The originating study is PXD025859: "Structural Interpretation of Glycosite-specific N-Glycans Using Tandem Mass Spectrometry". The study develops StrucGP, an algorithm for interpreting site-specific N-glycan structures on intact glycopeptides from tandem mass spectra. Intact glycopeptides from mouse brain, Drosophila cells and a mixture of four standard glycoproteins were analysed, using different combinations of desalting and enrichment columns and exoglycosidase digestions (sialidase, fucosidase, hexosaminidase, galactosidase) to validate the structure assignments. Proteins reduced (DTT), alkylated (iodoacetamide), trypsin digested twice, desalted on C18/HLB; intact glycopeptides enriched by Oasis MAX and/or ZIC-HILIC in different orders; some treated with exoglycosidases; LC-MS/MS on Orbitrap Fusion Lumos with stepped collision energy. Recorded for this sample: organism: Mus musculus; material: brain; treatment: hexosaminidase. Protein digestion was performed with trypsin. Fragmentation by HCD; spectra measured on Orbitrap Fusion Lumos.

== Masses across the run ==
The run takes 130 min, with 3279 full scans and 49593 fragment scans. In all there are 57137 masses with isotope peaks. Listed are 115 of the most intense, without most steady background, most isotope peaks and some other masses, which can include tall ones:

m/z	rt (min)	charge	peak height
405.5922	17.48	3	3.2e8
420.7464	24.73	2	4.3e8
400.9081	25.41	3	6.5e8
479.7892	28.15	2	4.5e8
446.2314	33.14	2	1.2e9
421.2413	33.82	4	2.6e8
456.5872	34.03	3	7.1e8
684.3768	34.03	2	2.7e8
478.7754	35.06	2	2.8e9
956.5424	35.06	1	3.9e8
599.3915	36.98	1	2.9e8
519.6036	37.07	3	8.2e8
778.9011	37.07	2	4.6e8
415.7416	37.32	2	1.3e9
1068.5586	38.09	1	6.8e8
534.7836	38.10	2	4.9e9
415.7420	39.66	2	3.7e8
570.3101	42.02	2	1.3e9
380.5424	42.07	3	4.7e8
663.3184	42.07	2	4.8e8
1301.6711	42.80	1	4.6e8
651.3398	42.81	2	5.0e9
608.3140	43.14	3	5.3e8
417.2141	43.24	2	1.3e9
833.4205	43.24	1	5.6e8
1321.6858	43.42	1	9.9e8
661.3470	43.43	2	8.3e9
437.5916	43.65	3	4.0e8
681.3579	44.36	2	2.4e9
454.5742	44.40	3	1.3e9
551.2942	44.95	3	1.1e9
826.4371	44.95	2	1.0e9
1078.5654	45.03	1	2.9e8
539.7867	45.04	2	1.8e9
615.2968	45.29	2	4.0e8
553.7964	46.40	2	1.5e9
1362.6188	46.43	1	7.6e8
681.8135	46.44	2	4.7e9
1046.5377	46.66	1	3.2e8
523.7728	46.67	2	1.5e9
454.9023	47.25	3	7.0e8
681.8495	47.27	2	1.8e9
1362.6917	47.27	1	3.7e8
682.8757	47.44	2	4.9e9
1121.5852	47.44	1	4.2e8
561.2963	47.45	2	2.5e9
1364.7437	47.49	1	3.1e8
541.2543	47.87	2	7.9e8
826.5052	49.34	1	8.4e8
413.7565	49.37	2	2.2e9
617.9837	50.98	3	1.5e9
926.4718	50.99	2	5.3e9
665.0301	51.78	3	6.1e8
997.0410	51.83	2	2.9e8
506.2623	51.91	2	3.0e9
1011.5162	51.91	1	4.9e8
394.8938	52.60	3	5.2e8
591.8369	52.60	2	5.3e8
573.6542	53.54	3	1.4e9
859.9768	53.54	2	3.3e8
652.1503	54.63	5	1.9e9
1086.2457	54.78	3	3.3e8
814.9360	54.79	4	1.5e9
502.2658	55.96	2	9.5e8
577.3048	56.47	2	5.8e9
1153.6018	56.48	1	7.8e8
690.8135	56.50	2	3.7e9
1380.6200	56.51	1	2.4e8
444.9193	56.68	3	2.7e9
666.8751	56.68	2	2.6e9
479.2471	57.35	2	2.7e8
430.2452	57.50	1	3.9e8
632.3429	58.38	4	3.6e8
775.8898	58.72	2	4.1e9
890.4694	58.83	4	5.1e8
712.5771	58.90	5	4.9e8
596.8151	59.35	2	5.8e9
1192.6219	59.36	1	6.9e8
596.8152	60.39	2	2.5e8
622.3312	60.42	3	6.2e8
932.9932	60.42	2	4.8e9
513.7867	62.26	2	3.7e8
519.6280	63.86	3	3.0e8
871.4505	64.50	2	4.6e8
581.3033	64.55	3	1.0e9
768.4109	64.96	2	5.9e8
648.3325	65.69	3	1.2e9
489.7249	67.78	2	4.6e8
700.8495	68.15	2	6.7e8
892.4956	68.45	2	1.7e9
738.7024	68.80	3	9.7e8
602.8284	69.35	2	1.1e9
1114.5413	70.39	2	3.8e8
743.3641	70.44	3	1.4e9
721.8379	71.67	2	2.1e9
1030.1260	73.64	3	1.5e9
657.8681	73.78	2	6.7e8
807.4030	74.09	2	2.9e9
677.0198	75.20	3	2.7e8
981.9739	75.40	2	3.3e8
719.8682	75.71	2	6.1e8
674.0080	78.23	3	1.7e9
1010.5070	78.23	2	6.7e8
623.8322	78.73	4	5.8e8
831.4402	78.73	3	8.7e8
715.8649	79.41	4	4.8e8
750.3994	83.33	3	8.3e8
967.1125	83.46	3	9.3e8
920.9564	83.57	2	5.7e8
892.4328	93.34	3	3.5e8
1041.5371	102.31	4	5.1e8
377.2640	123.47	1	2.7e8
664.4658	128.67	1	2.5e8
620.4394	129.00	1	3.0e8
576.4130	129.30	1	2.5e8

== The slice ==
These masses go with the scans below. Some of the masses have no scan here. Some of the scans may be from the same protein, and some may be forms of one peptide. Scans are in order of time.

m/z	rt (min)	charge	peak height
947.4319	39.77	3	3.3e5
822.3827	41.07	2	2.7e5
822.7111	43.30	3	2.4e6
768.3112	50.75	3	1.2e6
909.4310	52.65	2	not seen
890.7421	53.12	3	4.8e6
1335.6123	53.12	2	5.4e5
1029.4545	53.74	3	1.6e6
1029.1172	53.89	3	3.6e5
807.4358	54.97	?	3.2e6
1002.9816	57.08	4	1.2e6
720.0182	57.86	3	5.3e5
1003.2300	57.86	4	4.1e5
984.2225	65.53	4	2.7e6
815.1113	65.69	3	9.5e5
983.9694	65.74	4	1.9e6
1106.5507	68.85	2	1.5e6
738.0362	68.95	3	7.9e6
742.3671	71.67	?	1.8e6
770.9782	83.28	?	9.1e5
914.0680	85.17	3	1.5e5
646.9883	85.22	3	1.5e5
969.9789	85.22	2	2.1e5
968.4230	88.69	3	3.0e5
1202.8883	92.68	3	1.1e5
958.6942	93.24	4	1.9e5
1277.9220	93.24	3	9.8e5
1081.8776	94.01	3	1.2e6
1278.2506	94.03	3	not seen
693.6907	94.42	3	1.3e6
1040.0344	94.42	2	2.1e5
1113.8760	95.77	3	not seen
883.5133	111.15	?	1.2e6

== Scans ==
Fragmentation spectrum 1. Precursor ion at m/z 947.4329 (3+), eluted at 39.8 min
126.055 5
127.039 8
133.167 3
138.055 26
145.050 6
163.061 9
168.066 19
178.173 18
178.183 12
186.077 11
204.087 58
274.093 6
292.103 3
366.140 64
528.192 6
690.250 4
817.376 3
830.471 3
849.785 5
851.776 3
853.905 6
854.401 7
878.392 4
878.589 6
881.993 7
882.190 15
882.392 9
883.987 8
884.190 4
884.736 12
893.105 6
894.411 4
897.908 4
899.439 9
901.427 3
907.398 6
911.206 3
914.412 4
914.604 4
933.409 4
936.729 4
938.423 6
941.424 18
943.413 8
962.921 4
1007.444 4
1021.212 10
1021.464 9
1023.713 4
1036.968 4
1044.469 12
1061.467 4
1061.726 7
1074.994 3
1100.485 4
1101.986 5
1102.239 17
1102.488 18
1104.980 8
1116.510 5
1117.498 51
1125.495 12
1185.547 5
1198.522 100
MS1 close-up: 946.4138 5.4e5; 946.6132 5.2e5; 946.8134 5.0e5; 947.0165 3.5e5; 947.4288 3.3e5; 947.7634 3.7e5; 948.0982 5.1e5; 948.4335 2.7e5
Annotated peaks:
ion	m/z
y9	899.439
y19^2	894.411
y25^2	1116.510
y29^3	884.736
y9-NH3	882.392
y22-NH3^2	1007.444
parent-H2O^3	941.424
Best match: TSPADHGGSVGSESGGSAVDSVAGEHSVSGR (prob. 0.60) / other (prob. 0.40)

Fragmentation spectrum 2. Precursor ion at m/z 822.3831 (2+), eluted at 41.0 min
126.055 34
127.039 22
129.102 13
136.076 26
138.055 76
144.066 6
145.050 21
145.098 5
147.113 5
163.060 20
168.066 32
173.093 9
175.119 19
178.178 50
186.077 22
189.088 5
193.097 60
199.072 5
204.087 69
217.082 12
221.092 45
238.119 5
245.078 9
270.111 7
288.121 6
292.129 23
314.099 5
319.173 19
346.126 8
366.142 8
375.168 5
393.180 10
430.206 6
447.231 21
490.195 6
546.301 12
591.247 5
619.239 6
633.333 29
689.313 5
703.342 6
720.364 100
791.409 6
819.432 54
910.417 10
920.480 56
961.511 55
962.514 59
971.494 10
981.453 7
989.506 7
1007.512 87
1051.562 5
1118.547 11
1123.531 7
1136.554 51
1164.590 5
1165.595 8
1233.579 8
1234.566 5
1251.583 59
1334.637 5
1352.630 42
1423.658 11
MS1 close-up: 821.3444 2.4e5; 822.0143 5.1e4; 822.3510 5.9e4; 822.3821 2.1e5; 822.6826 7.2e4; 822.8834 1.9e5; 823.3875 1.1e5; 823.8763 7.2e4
Annotated peaks:
ion	m/z
y1 +R	175.119
y3 +GS	319.173
y4 +Q	447.231
y5 +V	546.301
y6 +S	633.333
y7 +S	720.364
y8 +V	819.432
y9 +T	920.480
y10 +S	1007.512
y11 +E	1136.554
y12 +D	1251.583
y13 +T	1352.630
y14 +A	1423.658
b2 +GY	221.092
b3 +A	292.129
b4 +T	393.180
y4-NH3	430.206
y7-NH3	703.342
y10-H2O	989.506
y11-H2O	1118.547
y12-H2O	1233.579
y12-NH3	1234.566
b4-H2O	375.168
b5-H2O	490.195
b6-H2O	619.239
a2	193.097
internal AT-CO	145.098
internal AT	173.093
internal ST	189.088
internal TD-H2O	199.072
internal TD	217.082
internal DE	245.078
internal ATD-H2O	270.111
internal ATD	288.121
internal TDE	346.126
imm Y	136.076
Best match: GYATDESTVSSVQGSR (prob. 0.99)

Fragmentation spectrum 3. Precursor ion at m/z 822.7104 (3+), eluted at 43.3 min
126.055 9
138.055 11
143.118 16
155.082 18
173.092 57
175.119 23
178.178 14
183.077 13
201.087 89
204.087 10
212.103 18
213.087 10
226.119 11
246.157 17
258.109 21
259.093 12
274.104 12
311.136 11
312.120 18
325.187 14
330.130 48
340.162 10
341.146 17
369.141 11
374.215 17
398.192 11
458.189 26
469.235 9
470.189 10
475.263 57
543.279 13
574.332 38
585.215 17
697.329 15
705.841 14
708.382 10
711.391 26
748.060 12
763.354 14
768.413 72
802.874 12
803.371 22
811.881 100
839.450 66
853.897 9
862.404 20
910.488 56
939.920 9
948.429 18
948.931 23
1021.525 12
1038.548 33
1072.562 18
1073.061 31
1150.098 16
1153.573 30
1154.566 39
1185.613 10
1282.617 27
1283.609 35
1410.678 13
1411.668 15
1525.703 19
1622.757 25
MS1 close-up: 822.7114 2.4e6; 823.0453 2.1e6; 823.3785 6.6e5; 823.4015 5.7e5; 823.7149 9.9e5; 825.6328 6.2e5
Annotated peaks:
ion	m/z
y1 +R	175.119
y2 +A	246.157
y3 +Q	374.215
y4 +T	475.263
y5 +V	574.332
y6 +H	711.391
y7 +G	768.413
y8 +A	839.450
y9 +A	910.488
y10 +Q	1038.548
y11 +D	1153.573
y12 +E	1282.617
y13 +Q	1410.678
y13^2	705.841
y14 +N(deam)	1525.703
y14^2	763.354
y15 +P	1622.757
y15^2	811.881
y16^2 +T	862.404
y18^2 +GD	948.429
b2 +AE	201.087
b3 +E	330.130
b5 +AG	458.189
y10-NH3	1021.525
y13-NH3^2	697.329
y15-H2O^2	802.874
y15-NH3^2	803.371
y16-NH3^2	853.897
y18-NH3^2	939.920
b2-H2O	183.077
b3-H2O	312.120
a2	173.092
internal PN(deam)	213.087
internal QE	258.109
internal EE	259.093
internal GDT	274.104
internal PN(deam)Q	341.146
internal PN(deam)QE	470.189
internal PN(deam)QED	585.215
y18^2 M+1	948.931
y12 M+1	1283.609
Best match: AEEAGIGDTPN(deam)QEDQAAGHVTQAR (prob. 0.95)

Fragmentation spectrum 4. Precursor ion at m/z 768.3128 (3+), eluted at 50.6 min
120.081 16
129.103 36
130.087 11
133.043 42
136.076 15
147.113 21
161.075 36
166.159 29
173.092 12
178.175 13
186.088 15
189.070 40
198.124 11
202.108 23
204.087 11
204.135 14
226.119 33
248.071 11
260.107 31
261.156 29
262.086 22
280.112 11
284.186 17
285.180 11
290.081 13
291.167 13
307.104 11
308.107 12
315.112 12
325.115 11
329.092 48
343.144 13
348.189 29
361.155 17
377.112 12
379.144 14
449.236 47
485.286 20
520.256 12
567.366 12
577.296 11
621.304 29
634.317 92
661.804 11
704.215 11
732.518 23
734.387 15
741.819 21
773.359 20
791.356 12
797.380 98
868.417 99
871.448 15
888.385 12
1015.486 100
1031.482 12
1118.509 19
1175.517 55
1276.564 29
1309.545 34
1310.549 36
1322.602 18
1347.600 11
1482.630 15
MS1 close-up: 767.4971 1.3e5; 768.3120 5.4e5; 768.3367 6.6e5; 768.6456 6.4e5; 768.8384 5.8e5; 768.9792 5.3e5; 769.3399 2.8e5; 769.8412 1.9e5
Annotated peaks:
ion	m/z
y1 +K	147.113
y2 +N	261.156
y4 +C(cam)V	520.256
y5 +T	621.304
y6 +I	734.387
y7 +H	871.448
y8 +C(cam)	1031.482
y9 +S	1118.509
y11 +GF	1322.602
y11^2	661.804
y12 +C(cam)	1482.630
y12^2	741.819
y13^2 +V	791.356
b2 +QG	186.088
y1-H2O	129.103
y1-NH3	130.087
b3-NH3	329.092
b6-H2O	704.215
internal SC(cam)E	377.112
imm F	120.081
imm C(cam)	133.043
Best match: QGC(cam)SC(cam)EVC(cam)GFSC(cam)HITC(cam)VNK (prob. 0.99)
Likely co-fragmented peptide: GMATC(cam)FAYGQTGSGK [z=2] - b2 189.070, y2 204.135, b3 260.107, y3 291.167, y4 348.189, b4 361.155, y5 449.236, y6 577.296, y7 634.317, y8 797.380, y9 868.417, y10 1015.486, y11 1175.517, y12 1276.564, y13 1347.600

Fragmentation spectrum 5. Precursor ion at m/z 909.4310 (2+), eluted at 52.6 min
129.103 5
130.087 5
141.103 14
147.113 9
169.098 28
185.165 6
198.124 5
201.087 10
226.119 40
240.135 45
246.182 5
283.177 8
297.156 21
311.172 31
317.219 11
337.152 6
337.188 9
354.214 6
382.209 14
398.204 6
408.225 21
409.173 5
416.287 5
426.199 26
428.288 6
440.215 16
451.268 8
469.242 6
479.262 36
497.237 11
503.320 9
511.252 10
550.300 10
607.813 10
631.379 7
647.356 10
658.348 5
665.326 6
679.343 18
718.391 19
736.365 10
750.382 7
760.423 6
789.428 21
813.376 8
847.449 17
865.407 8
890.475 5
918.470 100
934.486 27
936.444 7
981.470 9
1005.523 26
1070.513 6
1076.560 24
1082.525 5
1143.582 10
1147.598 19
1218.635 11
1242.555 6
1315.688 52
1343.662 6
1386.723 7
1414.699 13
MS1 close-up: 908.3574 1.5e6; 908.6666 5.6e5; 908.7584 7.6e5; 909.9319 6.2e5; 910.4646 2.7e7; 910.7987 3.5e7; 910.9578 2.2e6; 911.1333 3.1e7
Annotated peaks:
ion	m/z
y6	736.365
y9 +SAS	981.470
y10 +T	1082.525
y11 +C(cam)	1242.555
a2	185.165
Best match: VIEAYC(cam)TSASFQQGTR (prob. 0.90)

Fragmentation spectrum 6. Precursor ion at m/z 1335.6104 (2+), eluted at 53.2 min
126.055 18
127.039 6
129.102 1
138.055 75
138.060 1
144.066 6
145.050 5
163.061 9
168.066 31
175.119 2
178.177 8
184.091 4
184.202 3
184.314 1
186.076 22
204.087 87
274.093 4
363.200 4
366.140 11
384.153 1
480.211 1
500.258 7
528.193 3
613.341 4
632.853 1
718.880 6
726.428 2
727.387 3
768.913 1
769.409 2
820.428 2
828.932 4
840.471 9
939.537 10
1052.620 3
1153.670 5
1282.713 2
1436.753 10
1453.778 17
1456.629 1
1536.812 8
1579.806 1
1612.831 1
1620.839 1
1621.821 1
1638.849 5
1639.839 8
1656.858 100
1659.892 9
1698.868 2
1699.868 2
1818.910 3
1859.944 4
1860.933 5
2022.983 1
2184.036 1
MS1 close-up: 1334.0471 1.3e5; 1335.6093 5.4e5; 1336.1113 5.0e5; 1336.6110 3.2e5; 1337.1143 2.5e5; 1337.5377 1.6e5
Annotated peaks:
ion	m/z
y1 +R	175.119
y3 +ST	363.200
y4 +H	500.258
y5 +I	613.341
y6 +L	726.428
y7 +N	840.471
y8 +V	939.537
y9 +I	1052.620
y10 +T	1153.670
y11 +E	1282.713
y11-H2O^2	632.853
b4-H2O	384.153
oxonium HexNAc fragment	138.055
oxonium HexNAc fragment	144.066
oxonium HexNAc-2H2O	168.066
oxonium HexNAc-H2O	186.076
oxonium HexNAc	204.087
oxonium HexHexNAc	366.140
oxonium Hex2HexNAc	528.193
Y0^2	727.387
Y1^2	828.932
Y0	1453.778
Y1	1656.858
Y2	1859.944
Y4	2184.036
Y2 M+1	1860.933
Best match: GN(HexNAc2Hex5)ETIVNLIHSTR (prob. 0.90)

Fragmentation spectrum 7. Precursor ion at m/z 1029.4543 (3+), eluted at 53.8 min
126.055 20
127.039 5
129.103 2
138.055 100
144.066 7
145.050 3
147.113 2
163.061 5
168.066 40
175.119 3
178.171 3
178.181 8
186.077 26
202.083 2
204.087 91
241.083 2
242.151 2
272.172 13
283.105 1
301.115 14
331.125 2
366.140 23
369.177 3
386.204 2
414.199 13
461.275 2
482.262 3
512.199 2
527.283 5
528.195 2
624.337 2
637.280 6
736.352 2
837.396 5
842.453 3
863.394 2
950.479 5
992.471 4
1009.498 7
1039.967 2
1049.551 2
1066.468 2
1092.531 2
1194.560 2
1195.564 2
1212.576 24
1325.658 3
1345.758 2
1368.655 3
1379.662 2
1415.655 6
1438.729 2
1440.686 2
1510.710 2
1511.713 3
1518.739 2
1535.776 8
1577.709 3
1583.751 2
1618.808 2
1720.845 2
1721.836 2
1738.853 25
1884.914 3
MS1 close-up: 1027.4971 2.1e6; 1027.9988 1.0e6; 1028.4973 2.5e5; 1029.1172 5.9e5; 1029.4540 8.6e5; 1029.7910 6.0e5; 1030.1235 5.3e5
Annotated peaks:
ion	m/z
y1 +K	147.113
y4 +SNI	461.275
y9	1009.498
b3 +DGQ	301.115
b4 +L	414.199
b5 +L	527.283
b6 +P	624.337
y1-H2O	129.103
y9-NH3	992.471
b3-H2O	283.105
a4	386.204
oxonium HexNAc fragment	138.055
oxonium HexNAc fragment	144.066
oxonium HexNAc-2H2O	168.066
oxonium HexNAc-H2O	186.077
oxonium HexNAc	204.087
oxonium HexHexNAc	366.140
oxonium HexHexNAcFuc	512.199
oxonium Hex2HexNAc	528.195
Y0	1535.776
Y1	1738.853
Y1+Fuc	1884.914
internal SN	202.083
internal QL	242.151
Best match: DGQLLPSSNYSNIK with an N-glycan of about 1550 Da, composition not settled, taking the precursor as the M+1 isotope peak (prob. 0.90)

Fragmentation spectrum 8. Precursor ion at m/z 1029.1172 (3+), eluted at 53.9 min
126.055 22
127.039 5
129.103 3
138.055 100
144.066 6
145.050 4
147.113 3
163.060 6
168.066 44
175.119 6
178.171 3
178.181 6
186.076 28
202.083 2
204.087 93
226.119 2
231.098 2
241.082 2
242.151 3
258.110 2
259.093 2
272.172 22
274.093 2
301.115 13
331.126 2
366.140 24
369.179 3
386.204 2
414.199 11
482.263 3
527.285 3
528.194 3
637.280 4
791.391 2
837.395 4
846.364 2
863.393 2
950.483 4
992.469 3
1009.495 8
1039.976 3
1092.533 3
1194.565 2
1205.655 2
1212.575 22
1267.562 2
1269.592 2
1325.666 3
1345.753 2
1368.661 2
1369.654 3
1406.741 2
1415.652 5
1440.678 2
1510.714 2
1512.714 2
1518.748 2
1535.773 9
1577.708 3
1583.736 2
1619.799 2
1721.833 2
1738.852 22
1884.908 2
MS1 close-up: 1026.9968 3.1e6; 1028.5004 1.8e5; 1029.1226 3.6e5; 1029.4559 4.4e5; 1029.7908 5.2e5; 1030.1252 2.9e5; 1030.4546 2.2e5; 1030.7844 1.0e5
Annotated peaks:
ion	m/z
y1 +K	147.113
y9	1009.495
b3 +DGQ	301.115
b4 +L	414.199
b5 +L	527.285
y1-H2O	129.103
y9-NH3	992.469
a4	386.204
oxonium HexNAc fragment	138.055
oxonium HexNAc fragment	144.066
oxonium HexNAc-2H2O	168.066
oxonium HexNAc-H2O	186.076
oxonium HexNAc	204.087
oxonium HexHexNAc	366.140
oxonium Hex2HexNAc	528.194
Y0	1535.773
Y1	1738.852
Y1+Fuc	1884.908
internal SN	202.083
internal QL	242.151
Best match: DGQLLPSSNYSNIK, glycosylated (about 1550 Da of glycan, composition uncertain) (prob. 0.90)

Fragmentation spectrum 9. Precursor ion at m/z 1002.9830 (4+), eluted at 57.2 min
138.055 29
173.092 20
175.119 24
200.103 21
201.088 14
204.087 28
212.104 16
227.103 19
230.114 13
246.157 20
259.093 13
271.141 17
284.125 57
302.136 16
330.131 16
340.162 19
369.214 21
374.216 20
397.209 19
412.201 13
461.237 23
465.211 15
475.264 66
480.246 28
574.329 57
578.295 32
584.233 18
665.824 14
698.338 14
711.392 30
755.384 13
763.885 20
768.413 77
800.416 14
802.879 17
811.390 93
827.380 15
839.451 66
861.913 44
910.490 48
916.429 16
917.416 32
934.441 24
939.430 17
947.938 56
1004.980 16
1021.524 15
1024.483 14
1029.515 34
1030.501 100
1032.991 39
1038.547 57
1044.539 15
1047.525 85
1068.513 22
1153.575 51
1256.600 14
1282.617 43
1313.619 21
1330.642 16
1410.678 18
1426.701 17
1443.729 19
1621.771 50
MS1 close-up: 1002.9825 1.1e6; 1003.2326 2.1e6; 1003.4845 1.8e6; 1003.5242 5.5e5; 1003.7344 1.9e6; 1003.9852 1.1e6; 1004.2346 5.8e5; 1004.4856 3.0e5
Compared with scan 3, this peptide measures about 1542.79 Da heavier. Shared peaks include that scan's y6, y7, y8, y9, y10, y11, y12 and y13.
Annotated peaks:
ion	m/z
y1 +R	175.119
y2 +A	246.157
y3 +Q	374.216
y4 +T	475.264
y5 +V	574.329
y6 +H	711.392
y7 +G	768.413
y8 +A	839.451
y9 +A	910.490
y10 +Q	1038.547
y11 +D	1153.575
y12 +E	1282.617
y13 +Q	1410.678
y15 +PN	1621.771
y15^2	811.390
y16^2 +T	861.913
y18^2 +GD	947.938
y20^2 +GI	1032.991
y21^2 +A	1068.513
b2 +QA	200.103
b3 +A	271.141
b9	934.441
b10 +I	1047.525
b13 +PEG	1330.642
b13^2	665.824
b14 +I	1443.729
y10-NH3	1021.524
y15-NH3^2	802.879
y18-NH3^2	939.430
y20-NH3^2	1024.483
b9-H2O	916.429
b9-NH3	917.416
b10-H2O	1029.515
b10-NH3	1030.501
b12-NH3	1256.600
b13-NH3	1313.619
b14-NH3	1426.701
b15-H2O^2	763.885
internal TA	173.092
internal AE	201.088
internal PN	212.104
internal PE	227.103
internal TQ	230.114
internal EE	259.093
internal PEG	284.125
internal TAE	302.136
internal AEE	330.131
internal PNQ	340.162
internal IPEG	397.209
internal PHTE	465.211
internal PHTEI	578.295
internal PNQED	584.233
Best match: QAAAQPHTEIPEGITAEEAGIGDTPNQEDQAAGHVTQAR (prob. 0.99)

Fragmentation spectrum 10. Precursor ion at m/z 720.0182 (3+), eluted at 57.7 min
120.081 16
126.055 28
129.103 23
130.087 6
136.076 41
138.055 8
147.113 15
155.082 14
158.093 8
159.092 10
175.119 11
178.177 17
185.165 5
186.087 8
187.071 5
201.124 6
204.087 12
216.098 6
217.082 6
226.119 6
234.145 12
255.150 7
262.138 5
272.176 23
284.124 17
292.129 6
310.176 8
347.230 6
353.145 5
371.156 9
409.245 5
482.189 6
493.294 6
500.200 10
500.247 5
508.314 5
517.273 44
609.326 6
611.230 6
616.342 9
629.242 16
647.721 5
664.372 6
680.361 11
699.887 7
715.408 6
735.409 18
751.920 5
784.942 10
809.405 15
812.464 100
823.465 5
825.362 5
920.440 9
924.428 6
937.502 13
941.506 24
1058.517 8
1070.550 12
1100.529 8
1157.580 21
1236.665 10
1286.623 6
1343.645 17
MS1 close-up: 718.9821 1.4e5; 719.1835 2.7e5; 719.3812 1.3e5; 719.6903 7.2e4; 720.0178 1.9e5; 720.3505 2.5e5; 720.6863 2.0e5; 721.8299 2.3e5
Annotated peaks:
ion	m/z
y1 +K	147.113
y2 +S	234.145
y3 +I	347.230
y5 +FD	609.326
y6 +A	680.361
y7 +E	809.405
y9 +YQ	1100.529
b10	1058.517
y1-H2O	129.103
y1-NH3	130.087
y8-NH3	920.440
b2-H2O^2	120.081
imm Y	136.076
Best match: KQTIEN(deam)SQGAYQEAFDISK (prob. 0.40) / KQTIENSQ(deam)GAYQEAFDISK (prob. 0.25) / KQ(deam)TIENSQGAYQEAFDISK (prob. 0.20) / other (prob. 0.15)
The doubt is over which residue is modified.

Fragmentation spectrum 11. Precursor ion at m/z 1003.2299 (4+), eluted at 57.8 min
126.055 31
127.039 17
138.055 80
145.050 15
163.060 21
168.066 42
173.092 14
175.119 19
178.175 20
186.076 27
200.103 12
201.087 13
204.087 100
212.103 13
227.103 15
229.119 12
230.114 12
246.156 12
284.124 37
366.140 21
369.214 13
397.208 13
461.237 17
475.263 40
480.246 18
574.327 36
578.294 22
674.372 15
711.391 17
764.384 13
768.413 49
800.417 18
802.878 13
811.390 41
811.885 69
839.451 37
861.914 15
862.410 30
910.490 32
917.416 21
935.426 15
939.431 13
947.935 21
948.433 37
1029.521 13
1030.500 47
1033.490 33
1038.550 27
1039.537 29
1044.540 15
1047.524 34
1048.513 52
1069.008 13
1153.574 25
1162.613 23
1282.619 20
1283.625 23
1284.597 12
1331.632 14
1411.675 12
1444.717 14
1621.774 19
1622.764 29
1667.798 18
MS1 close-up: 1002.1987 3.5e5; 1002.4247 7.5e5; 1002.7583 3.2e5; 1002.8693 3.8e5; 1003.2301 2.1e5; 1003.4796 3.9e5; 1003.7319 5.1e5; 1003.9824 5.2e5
Against scan 9, the neutral mass is about 0.99 Da heavier. The peaks in common include that scan's y9, y10, y11, y12, y15, y15^2, y16^2 and y18^2. Shifted by that mass: scan 9's b2 to 201.087, b9 to 935.426, b10 to 1048.513, b13 to 1331.632, b14 to 1444.717.
Annotated peaks:
ion	m/z
y1 +R	175.119
y2 +A	246.156
y4 +TQ	475.263
y5 +V	574.327
y6 +H	711.391
y7 +G	768.413
y8 +A	839.451
y9 +A	910.490
y10 +Q	1038.550
y11 +D	1153.574
y12 +E	1282.619
y15 +PNQ	1621.774
y15^2	811.390
y16^2 +T	861.914
y18^2 +GD	947.935
b2 +Q(deam)A	201.087
b9	935.426
b10 +I	1048.513
b13 +PEG	1331.632
b14 +I	1444.717
y15-NH3^2	802.878
y18-NH3^2	939.431
b9-H2O	917.416
b10-H2O	1030.500
b15-H2O^2	764.384
a2	173.092
internal AAG	200.103
internal PEG	284.124
internal IPEG	397.208
internal PHTEI	578.294
y15^2 M+1	811.885
y18^2 M+1	948.433
y12 M+1	1283.625
y15 M+1	1622.764
Best match: Q(deam)AAAQPHTEIPEGITAEEAGIGDTPNQEDQAAGHVTQAR (prob. 0.65) / QAAAQ(deam)PHTEIPEGITAEEAGIGDTPNQEDQAAGHVTQAR (prob. 0.15) / QAAAQPHTEIPEGITAEEAGIGDTPNQ(deam)EDQAAGHVTQAR (prob. 0.05) / QAAAQPHTEIPEGITAEEAGIGDTPN(deam)QEDQAAGHVTQAR (prob. 0.05)
The doubt is over which residue is modified.

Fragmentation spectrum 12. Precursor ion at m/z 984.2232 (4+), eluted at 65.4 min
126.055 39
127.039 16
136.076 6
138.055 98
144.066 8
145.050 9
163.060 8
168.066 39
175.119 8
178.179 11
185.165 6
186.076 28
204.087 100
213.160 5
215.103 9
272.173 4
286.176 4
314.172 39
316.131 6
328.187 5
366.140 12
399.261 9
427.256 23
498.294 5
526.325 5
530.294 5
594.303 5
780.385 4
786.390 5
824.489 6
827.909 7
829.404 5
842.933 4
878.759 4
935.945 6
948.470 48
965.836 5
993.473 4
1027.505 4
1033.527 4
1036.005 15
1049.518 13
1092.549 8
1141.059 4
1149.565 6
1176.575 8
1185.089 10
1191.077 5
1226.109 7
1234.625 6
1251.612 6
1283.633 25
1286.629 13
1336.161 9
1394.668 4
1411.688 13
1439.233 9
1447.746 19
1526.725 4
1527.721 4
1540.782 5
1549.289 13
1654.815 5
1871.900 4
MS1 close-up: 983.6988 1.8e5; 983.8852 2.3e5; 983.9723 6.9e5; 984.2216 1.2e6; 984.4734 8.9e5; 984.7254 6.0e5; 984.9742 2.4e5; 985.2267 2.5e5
Annotated peaks:
ion	m/z
y1 +R	175.119
y5	594.303
y6 +W	780.385
y8 +PA	948.470
y9 +T	1049.518
y11 +PH	1283.633
y12 +Q	1411.688
y13 +D	1526.725
y14 +K	1654.815
y14^2	827.909
y16^2 +TD	935.945
y18^2 +TV	1036.005
y19^2 +L	1092.549
y20^2 +N	1149.565
y21^2 +A	1185.089
y22^2 +V	1234.625
b2 +VD	215.103
b3 +V	314.172
b4 +I	427.256
b5 +V	526.325
b8 +ANL	824.489
y12-NH3	1394.668
y20-NH3^2	1141.059
y21-NH3^2	1176.575
y22-NH3^2	1226.109
a3	286.176
a4	399.261
oxonium HexNAc fragment	138.055
oxonium HexNAc fragment	144.066
oxonium HexNAc-2H2O	168.066
oxonium HexNAc-H2O	186.076
oxonium HexNAc	204.087
oxonium HexHexNAc	366.140
Y0^2	1447.746
Y1^2	1549.289
internal VI-CO	185.165
internal VI	213.160
internal DVI	328.187
imm Y	136.076
y13 M+1	1527.721
Best match: VDVIVANLTVTDKDQPHTPAWNAAYR, glycosylated (about 1038 Da of glycan, composition uncertain), taking the precursor as the M+1 isotope peak (prob. 0.90)

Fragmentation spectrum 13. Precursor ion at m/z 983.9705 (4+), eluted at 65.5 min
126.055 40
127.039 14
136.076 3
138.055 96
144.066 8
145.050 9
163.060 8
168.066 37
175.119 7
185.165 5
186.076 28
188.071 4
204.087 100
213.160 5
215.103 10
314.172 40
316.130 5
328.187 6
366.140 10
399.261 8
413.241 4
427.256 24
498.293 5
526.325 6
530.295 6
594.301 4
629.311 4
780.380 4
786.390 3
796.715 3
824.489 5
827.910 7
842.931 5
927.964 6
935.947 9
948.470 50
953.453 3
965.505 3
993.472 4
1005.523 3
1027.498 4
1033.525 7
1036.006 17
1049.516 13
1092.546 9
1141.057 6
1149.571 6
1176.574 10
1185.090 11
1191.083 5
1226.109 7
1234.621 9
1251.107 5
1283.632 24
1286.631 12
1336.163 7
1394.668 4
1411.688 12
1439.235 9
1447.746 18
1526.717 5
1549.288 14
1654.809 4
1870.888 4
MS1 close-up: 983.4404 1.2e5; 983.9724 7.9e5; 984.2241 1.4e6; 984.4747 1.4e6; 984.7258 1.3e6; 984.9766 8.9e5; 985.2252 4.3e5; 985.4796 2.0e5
Annotated peaks:
ion	m/z
y1 +R	175.119
y5	594.301
y6 +W	780.380
y8 +PA	948.470
y9 +T	1049.516
y11 +PH	1283.632
y12 +Q	1411.688
y13 +D	1526.717
y14 +K	1654.809
y14^2	827.910
y16 +TD	1870.888
y16^2	935.947
y18^2 +TV	1036.006
y19^2 +L	1092.546
y20^2 +N	1149.571
y21^2 +A	1185.090
y22^2 +V	1234.621
b2 +VD	215.103
b3 +V	314.172
b4 +I	427.256
b5 +V	526.325
b8 +ANL	824.489
y12-NH3	1394.668
y18-NH3^2	1027.498
y20-NH3^2	1141.057
y21-NH3^2	1176.574
y22-NH3^2	1226.109
b18-NH3^2	965.505
a4	399.261
oxonium HexNAc fragment	138.055
oxonium HexNAc fragment	144.066
oxonium HexNAc-2H2O	168.066
oxonium HexNAc-H2O	186.076
oxonium HexNAc	204.087
oxonium HexHexNAc	366.140
Y0^2	1447.746
Y1^2	1549.288
internal VI-CO	185.165
internal VI	213.160
internal DVI	328.187
imm Y	136.076
Best match: VDVIVANLTVTDKDQPHTPAWNAAYR with an N-glycan of about 1038 Da, composition not settled (prob. 0.90)

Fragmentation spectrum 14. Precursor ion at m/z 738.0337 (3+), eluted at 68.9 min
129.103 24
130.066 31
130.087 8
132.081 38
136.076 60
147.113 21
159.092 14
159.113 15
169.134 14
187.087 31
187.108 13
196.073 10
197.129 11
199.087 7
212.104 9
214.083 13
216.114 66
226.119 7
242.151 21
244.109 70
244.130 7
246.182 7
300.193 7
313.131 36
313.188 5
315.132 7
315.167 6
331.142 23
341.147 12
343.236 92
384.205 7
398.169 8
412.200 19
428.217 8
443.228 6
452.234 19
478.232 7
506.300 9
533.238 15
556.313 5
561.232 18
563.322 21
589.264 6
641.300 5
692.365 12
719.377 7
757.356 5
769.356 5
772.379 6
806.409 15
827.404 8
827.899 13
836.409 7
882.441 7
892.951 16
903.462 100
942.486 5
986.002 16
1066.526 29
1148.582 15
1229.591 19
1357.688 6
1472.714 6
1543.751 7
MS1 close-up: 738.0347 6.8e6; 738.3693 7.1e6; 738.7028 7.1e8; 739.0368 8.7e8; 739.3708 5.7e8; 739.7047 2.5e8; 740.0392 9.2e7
Annotated peaks:
ion	m/z
y1 +K	147.113
y9	1066.526
y14	1543.751
y14^2	772.379
y16^2 +AG	836.409
b2 +QI	242.151
b9	827.404
y1-H2O	129.103
y1-NH3	130.087
y6-NH3	719.377
y16-NH3^2	827.899
Best match: QIPDSAGTGTAFLC(cam)GVKTNM(ox)K (prob. 0.90)

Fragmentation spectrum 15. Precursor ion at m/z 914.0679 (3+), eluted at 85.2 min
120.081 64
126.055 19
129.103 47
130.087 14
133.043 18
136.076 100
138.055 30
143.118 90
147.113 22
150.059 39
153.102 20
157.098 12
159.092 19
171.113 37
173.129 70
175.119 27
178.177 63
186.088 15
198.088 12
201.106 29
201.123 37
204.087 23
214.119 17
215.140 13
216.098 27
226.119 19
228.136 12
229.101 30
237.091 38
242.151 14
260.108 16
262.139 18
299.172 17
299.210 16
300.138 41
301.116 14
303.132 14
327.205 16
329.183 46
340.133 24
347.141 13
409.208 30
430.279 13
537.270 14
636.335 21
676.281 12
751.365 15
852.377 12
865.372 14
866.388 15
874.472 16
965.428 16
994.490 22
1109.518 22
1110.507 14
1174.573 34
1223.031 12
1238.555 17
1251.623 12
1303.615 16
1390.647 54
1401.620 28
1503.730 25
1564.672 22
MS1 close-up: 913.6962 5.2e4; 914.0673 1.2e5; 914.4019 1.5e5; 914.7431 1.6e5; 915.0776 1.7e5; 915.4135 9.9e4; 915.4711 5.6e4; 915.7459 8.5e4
Annotated peaks:
ion	m/z
y1 +M	150.059
y2 +S	237.091
y8	865.372
b2 +SI	201.123
b3 +Q	329.183
b9	965.428
y3-H2O	347.141
a2	173.129
internal IGQ	299.172
internal GQD	301.116
internal SNT	303.132
imm C(cam)	133.043
imm Y	136.076
Best match: SIQYTDAGEYIC(cam)TASNTIGQDSQSM (prob. 0.90)

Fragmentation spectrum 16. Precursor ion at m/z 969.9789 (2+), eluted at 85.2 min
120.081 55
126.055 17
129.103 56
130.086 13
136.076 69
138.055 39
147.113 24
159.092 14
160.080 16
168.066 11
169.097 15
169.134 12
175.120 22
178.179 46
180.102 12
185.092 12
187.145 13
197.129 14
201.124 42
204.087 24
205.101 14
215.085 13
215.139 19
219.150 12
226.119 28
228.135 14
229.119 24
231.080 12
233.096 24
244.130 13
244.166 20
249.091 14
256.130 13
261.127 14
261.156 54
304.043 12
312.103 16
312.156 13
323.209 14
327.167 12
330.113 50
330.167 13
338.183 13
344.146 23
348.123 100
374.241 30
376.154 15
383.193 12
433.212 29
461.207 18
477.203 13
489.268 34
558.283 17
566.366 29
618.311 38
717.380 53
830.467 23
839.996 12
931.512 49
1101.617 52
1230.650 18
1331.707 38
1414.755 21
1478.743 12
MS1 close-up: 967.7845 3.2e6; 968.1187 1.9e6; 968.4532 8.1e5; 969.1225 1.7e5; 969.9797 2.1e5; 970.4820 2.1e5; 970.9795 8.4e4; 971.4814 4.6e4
Annotated peaks:
ion	m/z
y1 +K	147.113
y2 +N	261.156
y3 +I	374.241
y4 +D	489.268
y5 +E	618.311
y6 +V	717.380
y7 +I	830.467
y8 +T	931.512
y10 +GI	1101.617
y11 +E	1230.650
y12 +T	1331.707
y13 +M(ox)	1478.743
b2 +MT	233.096
b3 +D	348.123
b4 +I	461.207
y1-H2O	129.103
y1-NH3	130.086
y2-NH3	244.130
b2-H2O	215.085
b3-H2O	330.113
a2	205.101
a4	433.212
internal IT-CO	187.145
internal IT-H2O	197.129
internal DI-CO	201.124
internal IT	215.139
internal IN	228.135
internal DI	229.119
internal M(ox)T-H2O	231.080
internal M(ox)T	249.091
internal IM(ox)	261.127
internal TDI-H2O	312.156
internal TDI	330.167
internal VED	344.146
internal DIM(ox)	376.154
internal TDIM(ox)	477.203
Best match: MTDIM(ox)TEGITIVEDINK (prob. 0.99)

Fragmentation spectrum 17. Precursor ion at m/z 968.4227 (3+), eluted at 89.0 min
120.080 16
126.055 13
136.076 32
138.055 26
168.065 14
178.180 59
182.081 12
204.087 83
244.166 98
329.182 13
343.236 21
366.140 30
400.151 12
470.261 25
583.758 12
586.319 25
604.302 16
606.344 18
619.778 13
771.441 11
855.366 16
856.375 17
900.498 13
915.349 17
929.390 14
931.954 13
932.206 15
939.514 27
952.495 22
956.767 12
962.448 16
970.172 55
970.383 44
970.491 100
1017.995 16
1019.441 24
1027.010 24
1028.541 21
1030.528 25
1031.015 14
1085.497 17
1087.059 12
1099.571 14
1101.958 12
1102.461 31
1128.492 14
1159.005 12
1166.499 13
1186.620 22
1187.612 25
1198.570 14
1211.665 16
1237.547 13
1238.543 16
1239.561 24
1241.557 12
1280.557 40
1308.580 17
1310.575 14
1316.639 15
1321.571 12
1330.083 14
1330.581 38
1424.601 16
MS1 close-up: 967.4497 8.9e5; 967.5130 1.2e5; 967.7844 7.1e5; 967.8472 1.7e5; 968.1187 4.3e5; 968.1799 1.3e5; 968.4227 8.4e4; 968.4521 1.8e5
Compared with scan 15, this peptide measures about 163.06 Da heavier. The peaks in common include that scan's b3. Shifted by that mass: scan 15's b9 to 1128.492 (b10 here), y2 to 400.151 (y3 here).
Annotated peaks:
ion	m/z
y1 +Y	182.081
y3 +SM	400.151
y8	915.349
y12	1330.581
b3 +SIQ	329.182
b10	1128.492
b11 +I	1241.557
imm Y	136.076
Best match: SIQYTDAGEYIC(cam)TASNTIGQDSQSMY (prob. 0.85) / other (prob. 0.15)

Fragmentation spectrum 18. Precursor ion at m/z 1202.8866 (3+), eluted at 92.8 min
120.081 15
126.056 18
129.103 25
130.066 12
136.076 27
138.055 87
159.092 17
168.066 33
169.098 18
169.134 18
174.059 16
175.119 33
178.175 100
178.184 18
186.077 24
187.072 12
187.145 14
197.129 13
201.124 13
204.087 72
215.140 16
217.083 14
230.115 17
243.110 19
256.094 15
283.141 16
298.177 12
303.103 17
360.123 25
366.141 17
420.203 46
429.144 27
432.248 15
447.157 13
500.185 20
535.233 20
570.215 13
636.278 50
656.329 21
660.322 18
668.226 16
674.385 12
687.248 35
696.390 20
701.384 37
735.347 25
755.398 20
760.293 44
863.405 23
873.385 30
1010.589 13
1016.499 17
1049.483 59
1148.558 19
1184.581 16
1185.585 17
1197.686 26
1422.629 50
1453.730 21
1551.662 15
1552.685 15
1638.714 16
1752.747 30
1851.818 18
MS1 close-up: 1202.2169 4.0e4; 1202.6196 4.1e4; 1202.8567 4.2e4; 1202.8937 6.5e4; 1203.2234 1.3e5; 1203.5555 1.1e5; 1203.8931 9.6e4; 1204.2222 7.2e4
Annotated peaks:
ion	m/z
y1 +R	175.119
y3 +MN	420.203
y4 +D	535.233
y5 +T	636.278
y6 +V	735.347
y7 +Q	863.405
y8 +W	1049.483
y9 +V	1148.558
y12 +GGC(cam)	1422.629
y13 +E	1551.662
y14 +S	1638.714
y15 +N	1752.747
y16 +V	1851.818
b1 +(ac)-M	174.059
b2 +E	303.103
b3 +G	360.123
b4 +S	447.157
b7 +ANQ	760.293
b8 +L	873.385
b4-H2O	429.144
b5-H2O	500.185
internal PLS	298.177
internal PLSETQ	656.329
imm W	159.092
Best match: (ac)-MEGSANQLQPLSETQVVNSEGGC(cam)VWQVTDMNR (prob. 0.99)

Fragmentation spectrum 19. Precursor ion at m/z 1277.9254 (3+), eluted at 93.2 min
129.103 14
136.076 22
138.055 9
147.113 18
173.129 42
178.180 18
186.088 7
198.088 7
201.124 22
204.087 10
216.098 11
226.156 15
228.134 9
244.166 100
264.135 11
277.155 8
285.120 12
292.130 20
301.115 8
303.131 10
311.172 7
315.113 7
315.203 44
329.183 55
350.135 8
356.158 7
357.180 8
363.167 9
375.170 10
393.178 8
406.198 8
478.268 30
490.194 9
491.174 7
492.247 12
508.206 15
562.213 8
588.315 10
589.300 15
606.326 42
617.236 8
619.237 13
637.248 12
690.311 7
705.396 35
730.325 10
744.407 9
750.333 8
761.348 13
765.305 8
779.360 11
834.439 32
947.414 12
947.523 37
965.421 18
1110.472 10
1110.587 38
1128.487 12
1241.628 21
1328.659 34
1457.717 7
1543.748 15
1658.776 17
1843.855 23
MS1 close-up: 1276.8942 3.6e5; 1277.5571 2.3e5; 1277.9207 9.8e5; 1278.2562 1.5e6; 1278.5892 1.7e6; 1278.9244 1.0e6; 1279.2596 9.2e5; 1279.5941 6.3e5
Against scan 17, the neutral mass is about 928.51 Da heavier. The peaks in common include that scan's b3 and b10. Moved by the same mass: scan 17's y1 to 1110.587 (y9 here), y3 to 1328.659 (y11 here), y8 to 1843.855 (y16 here).
Annotated peaks:
ion	m/z
y1 +K	147.113
y2 +P	244.166
y3 +A	315.203
y4 +Y	478.268
y5 +Q	606.326
y6 +V	705.396
y7 +E	834.439
y8 +L	947.523
y9 +Y	1110.587
y10 +M	1241.628
y11 +S	1328.659
y13 +SQ	1543.748
y14 +D	1658.776
y16 +GQ	1843.855
b2 +SI	201.124
b3 +Q	329.183
b4 +Y	492.247
b7 +TDA	779.360
b9 +GE	965.421
b10 +Y	1128.487
y1-H2O	129.103
y2-H2O	226.156
y5-NH3	589.300
b3-H2O	311.172
b6-H2O	690.311
b7-H2O	761.348
b9-H2O	947.414
b10-H2O	1110.472
a2	173.129
internal GQ	186.088
internal NT-H2O	198.088
internal NT	216.098
internal VQ	228.134
internal QY-CO	264.135
internal YI	277.155
internal SNT-H2O	285.120
internal QY	292.130
internal GQD	301.115
internal SNT	303.131
internal GEY	350.135
internal EVQ	357.180
internal QYA	363.167
internal IC(cam)T	375.170
internal QYT	393.178
internal EYI	406.198
internal QYTD	508.206
imm Y	136.076
Best match: SIQYTDAGEYIC(cam)TASNTIGQDSQSMYLEVQYAPK (prob. 0.99)

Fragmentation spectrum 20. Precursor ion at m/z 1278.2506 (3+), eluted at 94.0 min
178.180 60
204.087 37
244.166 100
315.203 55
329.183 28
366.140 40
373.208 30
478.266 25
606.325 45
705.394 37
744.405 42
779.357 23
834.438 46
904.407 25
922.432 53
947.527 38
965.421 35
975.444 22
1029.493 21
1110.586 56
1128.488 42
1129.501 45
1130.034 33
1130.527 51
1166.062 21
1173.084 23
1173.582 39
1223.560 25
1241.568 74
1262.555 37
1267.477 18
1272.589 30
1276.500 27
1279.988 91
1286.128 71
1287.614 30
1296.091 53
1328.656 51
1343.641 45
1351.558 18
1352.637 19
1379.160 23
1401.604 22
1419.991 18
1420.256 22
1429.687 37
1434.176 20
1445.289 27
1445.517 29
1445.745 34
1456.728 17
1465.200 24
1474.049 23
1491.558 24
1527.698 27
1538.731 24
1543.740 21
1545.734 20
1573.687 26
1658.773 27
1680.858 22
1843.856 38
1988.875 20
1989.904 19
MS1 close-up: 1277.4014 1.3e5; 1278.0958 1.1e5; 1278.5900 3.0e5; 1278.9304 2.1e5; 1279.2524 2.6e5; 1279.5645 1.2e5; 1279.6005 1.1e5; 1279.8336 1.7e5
Annotated peaks:
ion	m/z
y2 +PK	244.166
y3 +A	315.203
y4 +Y	478.266
y5 +Q	606.325
y6 +V	705.394
y7 +E	834.438
y8 +L	947.527
y9 +Y	1110.586
y11 +SM	1328.656
y12 +Q	1456.728
y13 +S	1543.740
y14 +D	1658.773
y16 +GQ	1843.856
y16^2	922.432
y18^2 +TI	1029.493
y20^2 +SN	1130.034
y23^2 +C(cam)TA	1296.091
y24^2 +I	1352.637
y25^2 +Y	1434.176
b3 +SIQ	329.183
b7	779.357
b9 +GE	965.421
b10 +Y	1128.488
b11 +I	1241.568
b12 +C(cam)	1401.604
b14 +TA	1573.687
y24-H2O^2	1343.641
b11-H2O	1223.560
b10 M+1	1129.501
y20^2 M+1	1130.527
Best match: SIQYTDAGEYIC(cam)TASNTIGQDSQSMYLEVQYAPK isolated at M+1 (prob. 0.85) / SIQYTDAGEYIC(cam)TASN(deam)TIGQDSQSMYLEVQYAPK (prob. 0.05)
A deamidated peptide is hard to tell from a heavier isotope of the unmodified one.

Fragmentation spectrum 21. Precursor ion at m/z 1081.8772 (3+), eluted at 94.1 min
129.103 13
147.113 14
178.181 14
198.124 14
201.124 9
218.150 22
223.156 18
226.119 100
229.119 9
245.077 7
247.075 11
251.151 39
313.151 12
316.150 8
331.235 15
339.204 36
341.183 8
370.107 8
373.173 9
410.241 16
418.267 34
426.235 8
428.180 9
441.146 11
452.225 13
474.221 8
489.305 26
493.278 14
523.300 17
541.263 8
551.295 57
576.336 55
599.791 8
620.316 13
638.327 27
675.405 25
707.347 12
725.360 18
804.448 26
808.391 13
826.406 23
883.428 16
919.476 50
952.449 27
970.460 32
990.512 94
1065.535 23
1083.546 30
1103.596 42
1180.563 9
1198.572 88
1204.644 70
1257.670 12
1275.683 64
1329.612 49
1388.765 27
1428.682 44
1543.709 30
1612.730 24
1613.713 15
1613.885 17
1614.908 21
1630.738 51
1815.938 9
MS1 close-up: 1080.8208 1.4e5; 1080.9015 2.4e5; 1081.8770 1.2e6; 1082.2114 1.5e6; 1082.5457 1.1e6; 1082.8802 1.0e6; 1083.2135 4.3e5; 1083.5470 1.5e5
Annotated peaks:
ion	m/z
y1 +K	147.113
y2 +A	218.150
y3 +L	331.235
y4 +S	418.267
y5 +A	489.305
y6 +S	576.336
y7 +V	675.405
y8 +E	804.448
y9 +D	919.476
y10 +A	990.512
y11 +L	1103.596
y12 +T	1204.644
y13 +A	1275.683
y14 +L	1388.765
y16 +PQ	1613.885
y18 +DS	1815.938
b2 +HL	251.151
b4 +SN	452.225
b5 +V	551.295
b6 +S	638.327
b7 +S	725.360
b8 +T	826.406
b9 +G	883.428
b10 +S	970.460
b11 +I	1083.546
b12 +D	1198.572
b12^2	599.791
b13 +M	1329.612
b14 +V	1428.682
b15 +D	1543.709
b16 +S	1630.738
y1-H2O	129.103
y2-NH3	201.124
y13-H2O	1257.670
b6-H2O	620.316
b7-H2O	707.347
b8-H2O	808.391
b10-H2O	952.449
b11-H2O	1065.535
b12-H2O	1180.563
b16-H2O	1612.730
b16-NH3	1613.713
a2	223.156
a5	523.300
internal PQ-CO	198.124
internal PQ	226.119
internal ID	229.119
internal DE	245.077
internal DM	247.075
internal SPQ	313.151
internal SID	316.150
internal PQL	339.204
internal GSID	373.173
internal PQLA	410.241
internal SPQL	426.235
internal DSPQ	428.180
Best match: HLSNVSSTGSIDMVDSPQLATLADEVSASLAK (prob. 0.99)

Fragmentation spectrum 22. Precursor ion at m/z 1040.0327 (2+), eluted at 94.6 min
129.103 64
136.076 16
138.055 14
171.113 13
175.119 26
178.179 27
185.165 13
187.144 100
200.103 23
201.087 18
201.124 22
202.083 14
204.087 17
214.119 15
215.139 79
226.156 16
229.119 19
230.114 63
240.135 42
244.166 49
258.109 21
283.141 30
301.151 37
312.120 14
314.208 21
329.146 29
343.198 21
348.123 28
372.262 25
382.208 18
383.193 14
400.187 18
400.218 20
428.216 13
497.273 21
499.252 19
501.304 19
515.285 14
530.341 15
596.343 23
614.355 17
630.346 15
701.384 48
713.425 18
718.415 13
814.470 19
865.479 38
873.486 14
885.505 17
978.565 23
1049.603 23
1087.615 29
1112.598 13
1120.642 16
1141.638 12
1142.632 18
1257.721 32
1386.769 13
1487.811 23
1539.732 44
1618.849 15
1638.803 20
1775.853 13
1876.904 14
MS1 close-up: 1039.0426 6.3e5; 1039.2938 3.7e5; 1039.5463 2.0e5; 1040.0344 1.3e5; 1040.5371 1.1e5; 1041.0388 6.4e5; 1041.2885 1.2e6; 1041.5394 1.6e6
Annotated peaks:
ion	m/z
y1 +R	175.119
y4 +INK	530.341
y7 +VED	873.486
y9 +TI	1087.615
y11 +GI	1257.721
y12 +E	1386.769
y13 +T	1487.811
y14 +M	1618.849
b3 +MTD	348.123
Best match: MTDIMTEGITIVEDINKR (prob. 0.90)

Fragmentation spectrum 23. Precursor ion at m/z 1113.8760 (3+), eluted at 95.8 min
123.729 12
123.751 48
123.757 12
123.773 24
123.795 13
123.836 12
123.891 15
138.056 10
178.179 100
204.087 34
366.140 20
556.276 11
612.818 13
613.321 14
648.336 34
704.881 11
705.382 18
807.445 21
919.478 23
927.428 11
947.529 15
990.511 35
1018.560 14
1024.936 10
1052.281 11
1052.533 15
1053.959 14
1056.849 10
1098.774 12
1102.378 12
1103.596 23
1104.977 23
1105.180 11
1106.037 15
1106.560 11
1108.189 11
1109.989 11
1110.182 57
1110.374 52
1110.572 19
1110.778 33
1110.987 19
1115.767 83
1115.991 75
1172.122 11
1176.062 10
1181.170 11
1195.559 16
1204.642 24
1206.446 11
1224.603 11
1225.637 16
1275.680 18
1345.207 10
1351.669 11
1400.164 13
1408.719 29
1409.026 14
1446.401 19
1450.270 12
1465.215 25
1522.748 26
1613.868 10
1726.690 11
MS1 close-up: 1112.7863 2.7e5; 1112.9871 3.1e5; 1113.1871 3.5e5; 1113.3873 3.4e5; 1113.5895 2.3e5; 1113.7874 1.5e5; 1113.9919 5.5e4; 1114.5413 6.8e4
Annotated peaks:
ion	m/z
y9	919.478
y10 +A	990.511
y11 +L	1103.596
y12 +T	1204.642
y13 +A	1275.680
y16 +PQL	1613.868
y16^2	807.445
b16	1726.690
b18-H3PO4^2	927.428
b21-H2O^2	1109.989
parent-NH3^3	1108.189
Best match: HLSNVS(ph)STGSIDM(ox)VDSPQLATLADEVSASLAK (prob. 0.20) / HLS(ph)NVSSTGSIDM(ox)VDSPQLATLADEVSASLAK (prob. 0.15) / HLSNVSS(ph)TGSIDM(ox)VDSPQLATLADEVSASLAK (prob. 0.10) / HLSNVSSTGS(ph)IDM(ox)VDSPQLATLADEVSASLAK (prob. 0.05) / other (prob. 0.50)
The doubt is over which residue is modified.

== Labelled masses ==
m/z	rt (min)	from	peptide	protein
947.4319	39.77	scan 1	TSPADHGGSVGSESGGSAVDSVAGEHSVSGR (uncertain)	Ubr4, if the peptide is right
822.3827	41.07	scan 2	GYATDESTVSSVQGSR	Fxr1
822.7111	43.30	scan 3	AEEAGIGDTPN(deam)QEDQAAGHVTQAR	Mapt (or a close relative)
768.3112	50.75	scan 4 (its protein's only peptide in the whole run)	QGC(cam)SC(cam)EVC(cam)GFSC(cam)HITC(cam)VNK	Cdc42bpa (rests on one peptide)
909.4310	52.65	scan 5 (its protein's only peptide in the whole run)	VIEAYC(cam)TSASFQQGTR	Arhgef6 (rests on one peptide)
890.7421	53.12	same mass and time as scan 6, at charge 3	GN(HexNAc2Hex5)ETIVNLIHSTR	Cpe
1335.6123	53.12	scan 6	GN(HexNAc2Hex5)ETIVNLIHSTR	Cpe
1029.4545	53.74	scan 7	DGQLLPSSNYSNIK carrying about 1550 Da of N-glycan of unsettled composition, taking the precursor as the M+1 isotope peak	Ncam1
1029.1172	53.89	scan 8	DGQLLPSSNYSNIK carrying about 1550 Da of N-glycan of unsettled composition	Ncam1
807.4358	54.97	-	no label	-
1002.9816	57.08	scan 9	QAAAQPHTEIPEGITAEEAGIGDTPNQEDQAAGHVTQAR	Mapt
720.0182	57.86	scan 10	KQTIEN(deam)SQGAYQEAFDISK (site uncertain)	Ywhaq
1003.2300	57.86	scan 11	Q(deam)AAAQPHTEIPEGITAEEAGIGDTPNQEDQAAGHVTQAR (site uncertain)	Mapt
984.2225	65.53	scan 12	VDVIVANLTVTDKDQPHTPAWNAAYR with an N-glycan of about 1038 Da, composition not settled, taking the precursor as the M+1 isotope peak	Cdh2
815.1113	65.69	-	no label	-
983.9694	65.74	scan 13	VDVIVANLTVTDKDQPHTPAWNAAYR with an N-glycan of about 1038 Da, composition not settled	Cdh2
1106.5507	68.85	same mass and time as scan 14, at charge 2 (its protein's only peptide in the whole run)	QIPDSAGTGTAFLC(cam)GVKTNM(ox)K	Alpg (rests on one peptide)
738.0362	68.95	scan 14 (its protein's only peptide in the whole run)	QIPDSAGTGTAFLC(cam)GVKTNM(ox)K	Alpg (rests on one peptide)
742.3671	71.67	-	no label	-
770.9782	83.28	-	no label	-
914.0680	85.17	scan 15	SIQYTDAGEYIC(cam)TASNTIGQDSQSM	Ncam1
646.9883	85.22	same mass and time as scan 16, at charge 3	MTDIM(ox)TEGITIVEDINK	Stxbp1
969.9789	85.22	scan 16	MTDIM(ox)TEGITIVEDINK	Stxbp1
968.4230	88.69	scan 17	SIQYTDAGEYIC(cam)TASNTIGQDSQSMY	Ncam1
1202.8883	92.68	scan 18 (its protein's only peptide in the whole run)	(ac)-MEGSANQLQPLSETQVVNSEGGC(cam)VWQVTDMNR	RO60 (rests on one peptide)
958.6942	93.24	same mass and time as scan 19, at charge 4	SIQYTDAGEYIC(cam)TASNTIGQDSQSMYLEVQYAPK	a variant or close relative of Ncam1
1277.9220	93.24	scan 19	SIQYTDAGEYIC(cam)TASNTIGQDSQSMYLEVQYAPK	a variant or close relative of Ncam1
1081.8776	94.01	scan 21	HLSNVSSTGSIDMVDSPQLATLADEVSASLAK	Mapt (or a close relative)
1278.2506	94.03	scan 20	SIQYTDAGEYIC(cam)TASNTIGQDSQSMYLEVQYAPK isolated at M+1	a variant or close relative of Ncam1
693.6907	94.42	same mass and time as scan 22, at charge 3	MTDIMTEGITIVEDINKR	Stxbp1
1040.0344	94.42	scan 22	MTDIMTEGITIVEDINKR	Stxbp1
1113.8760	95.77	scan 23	HLSNVS(ph)STGSIDM(ox)VDSPQLATLADEVSASLAK (only a guess)	Mapt (or a close relative), if the peptide is right
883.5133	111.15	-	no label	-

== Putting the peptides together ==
- Scans 3, 9, 11 and 21: 3 peptides of Isoform Tau-A of Microtubule-associated protein tau (Mapt, P10637-2). These scans cover residues 77-115 and 396-427 of its 430 residues. 2 of the peptides could also come from a close relative. Scan 23 may belong here too.
- Scans 7, 8, 15, 17, 19 and 20: 4 peptides of Neural cell adhesion molecule 1 (Ncam1, P13595) or of its close relatives.
- Scans 16 and 22: 2 peptides of Syntaxin-binding protein 1 (Stxbp1, O08599). These scans cover residues 47-64 of its 594 residues.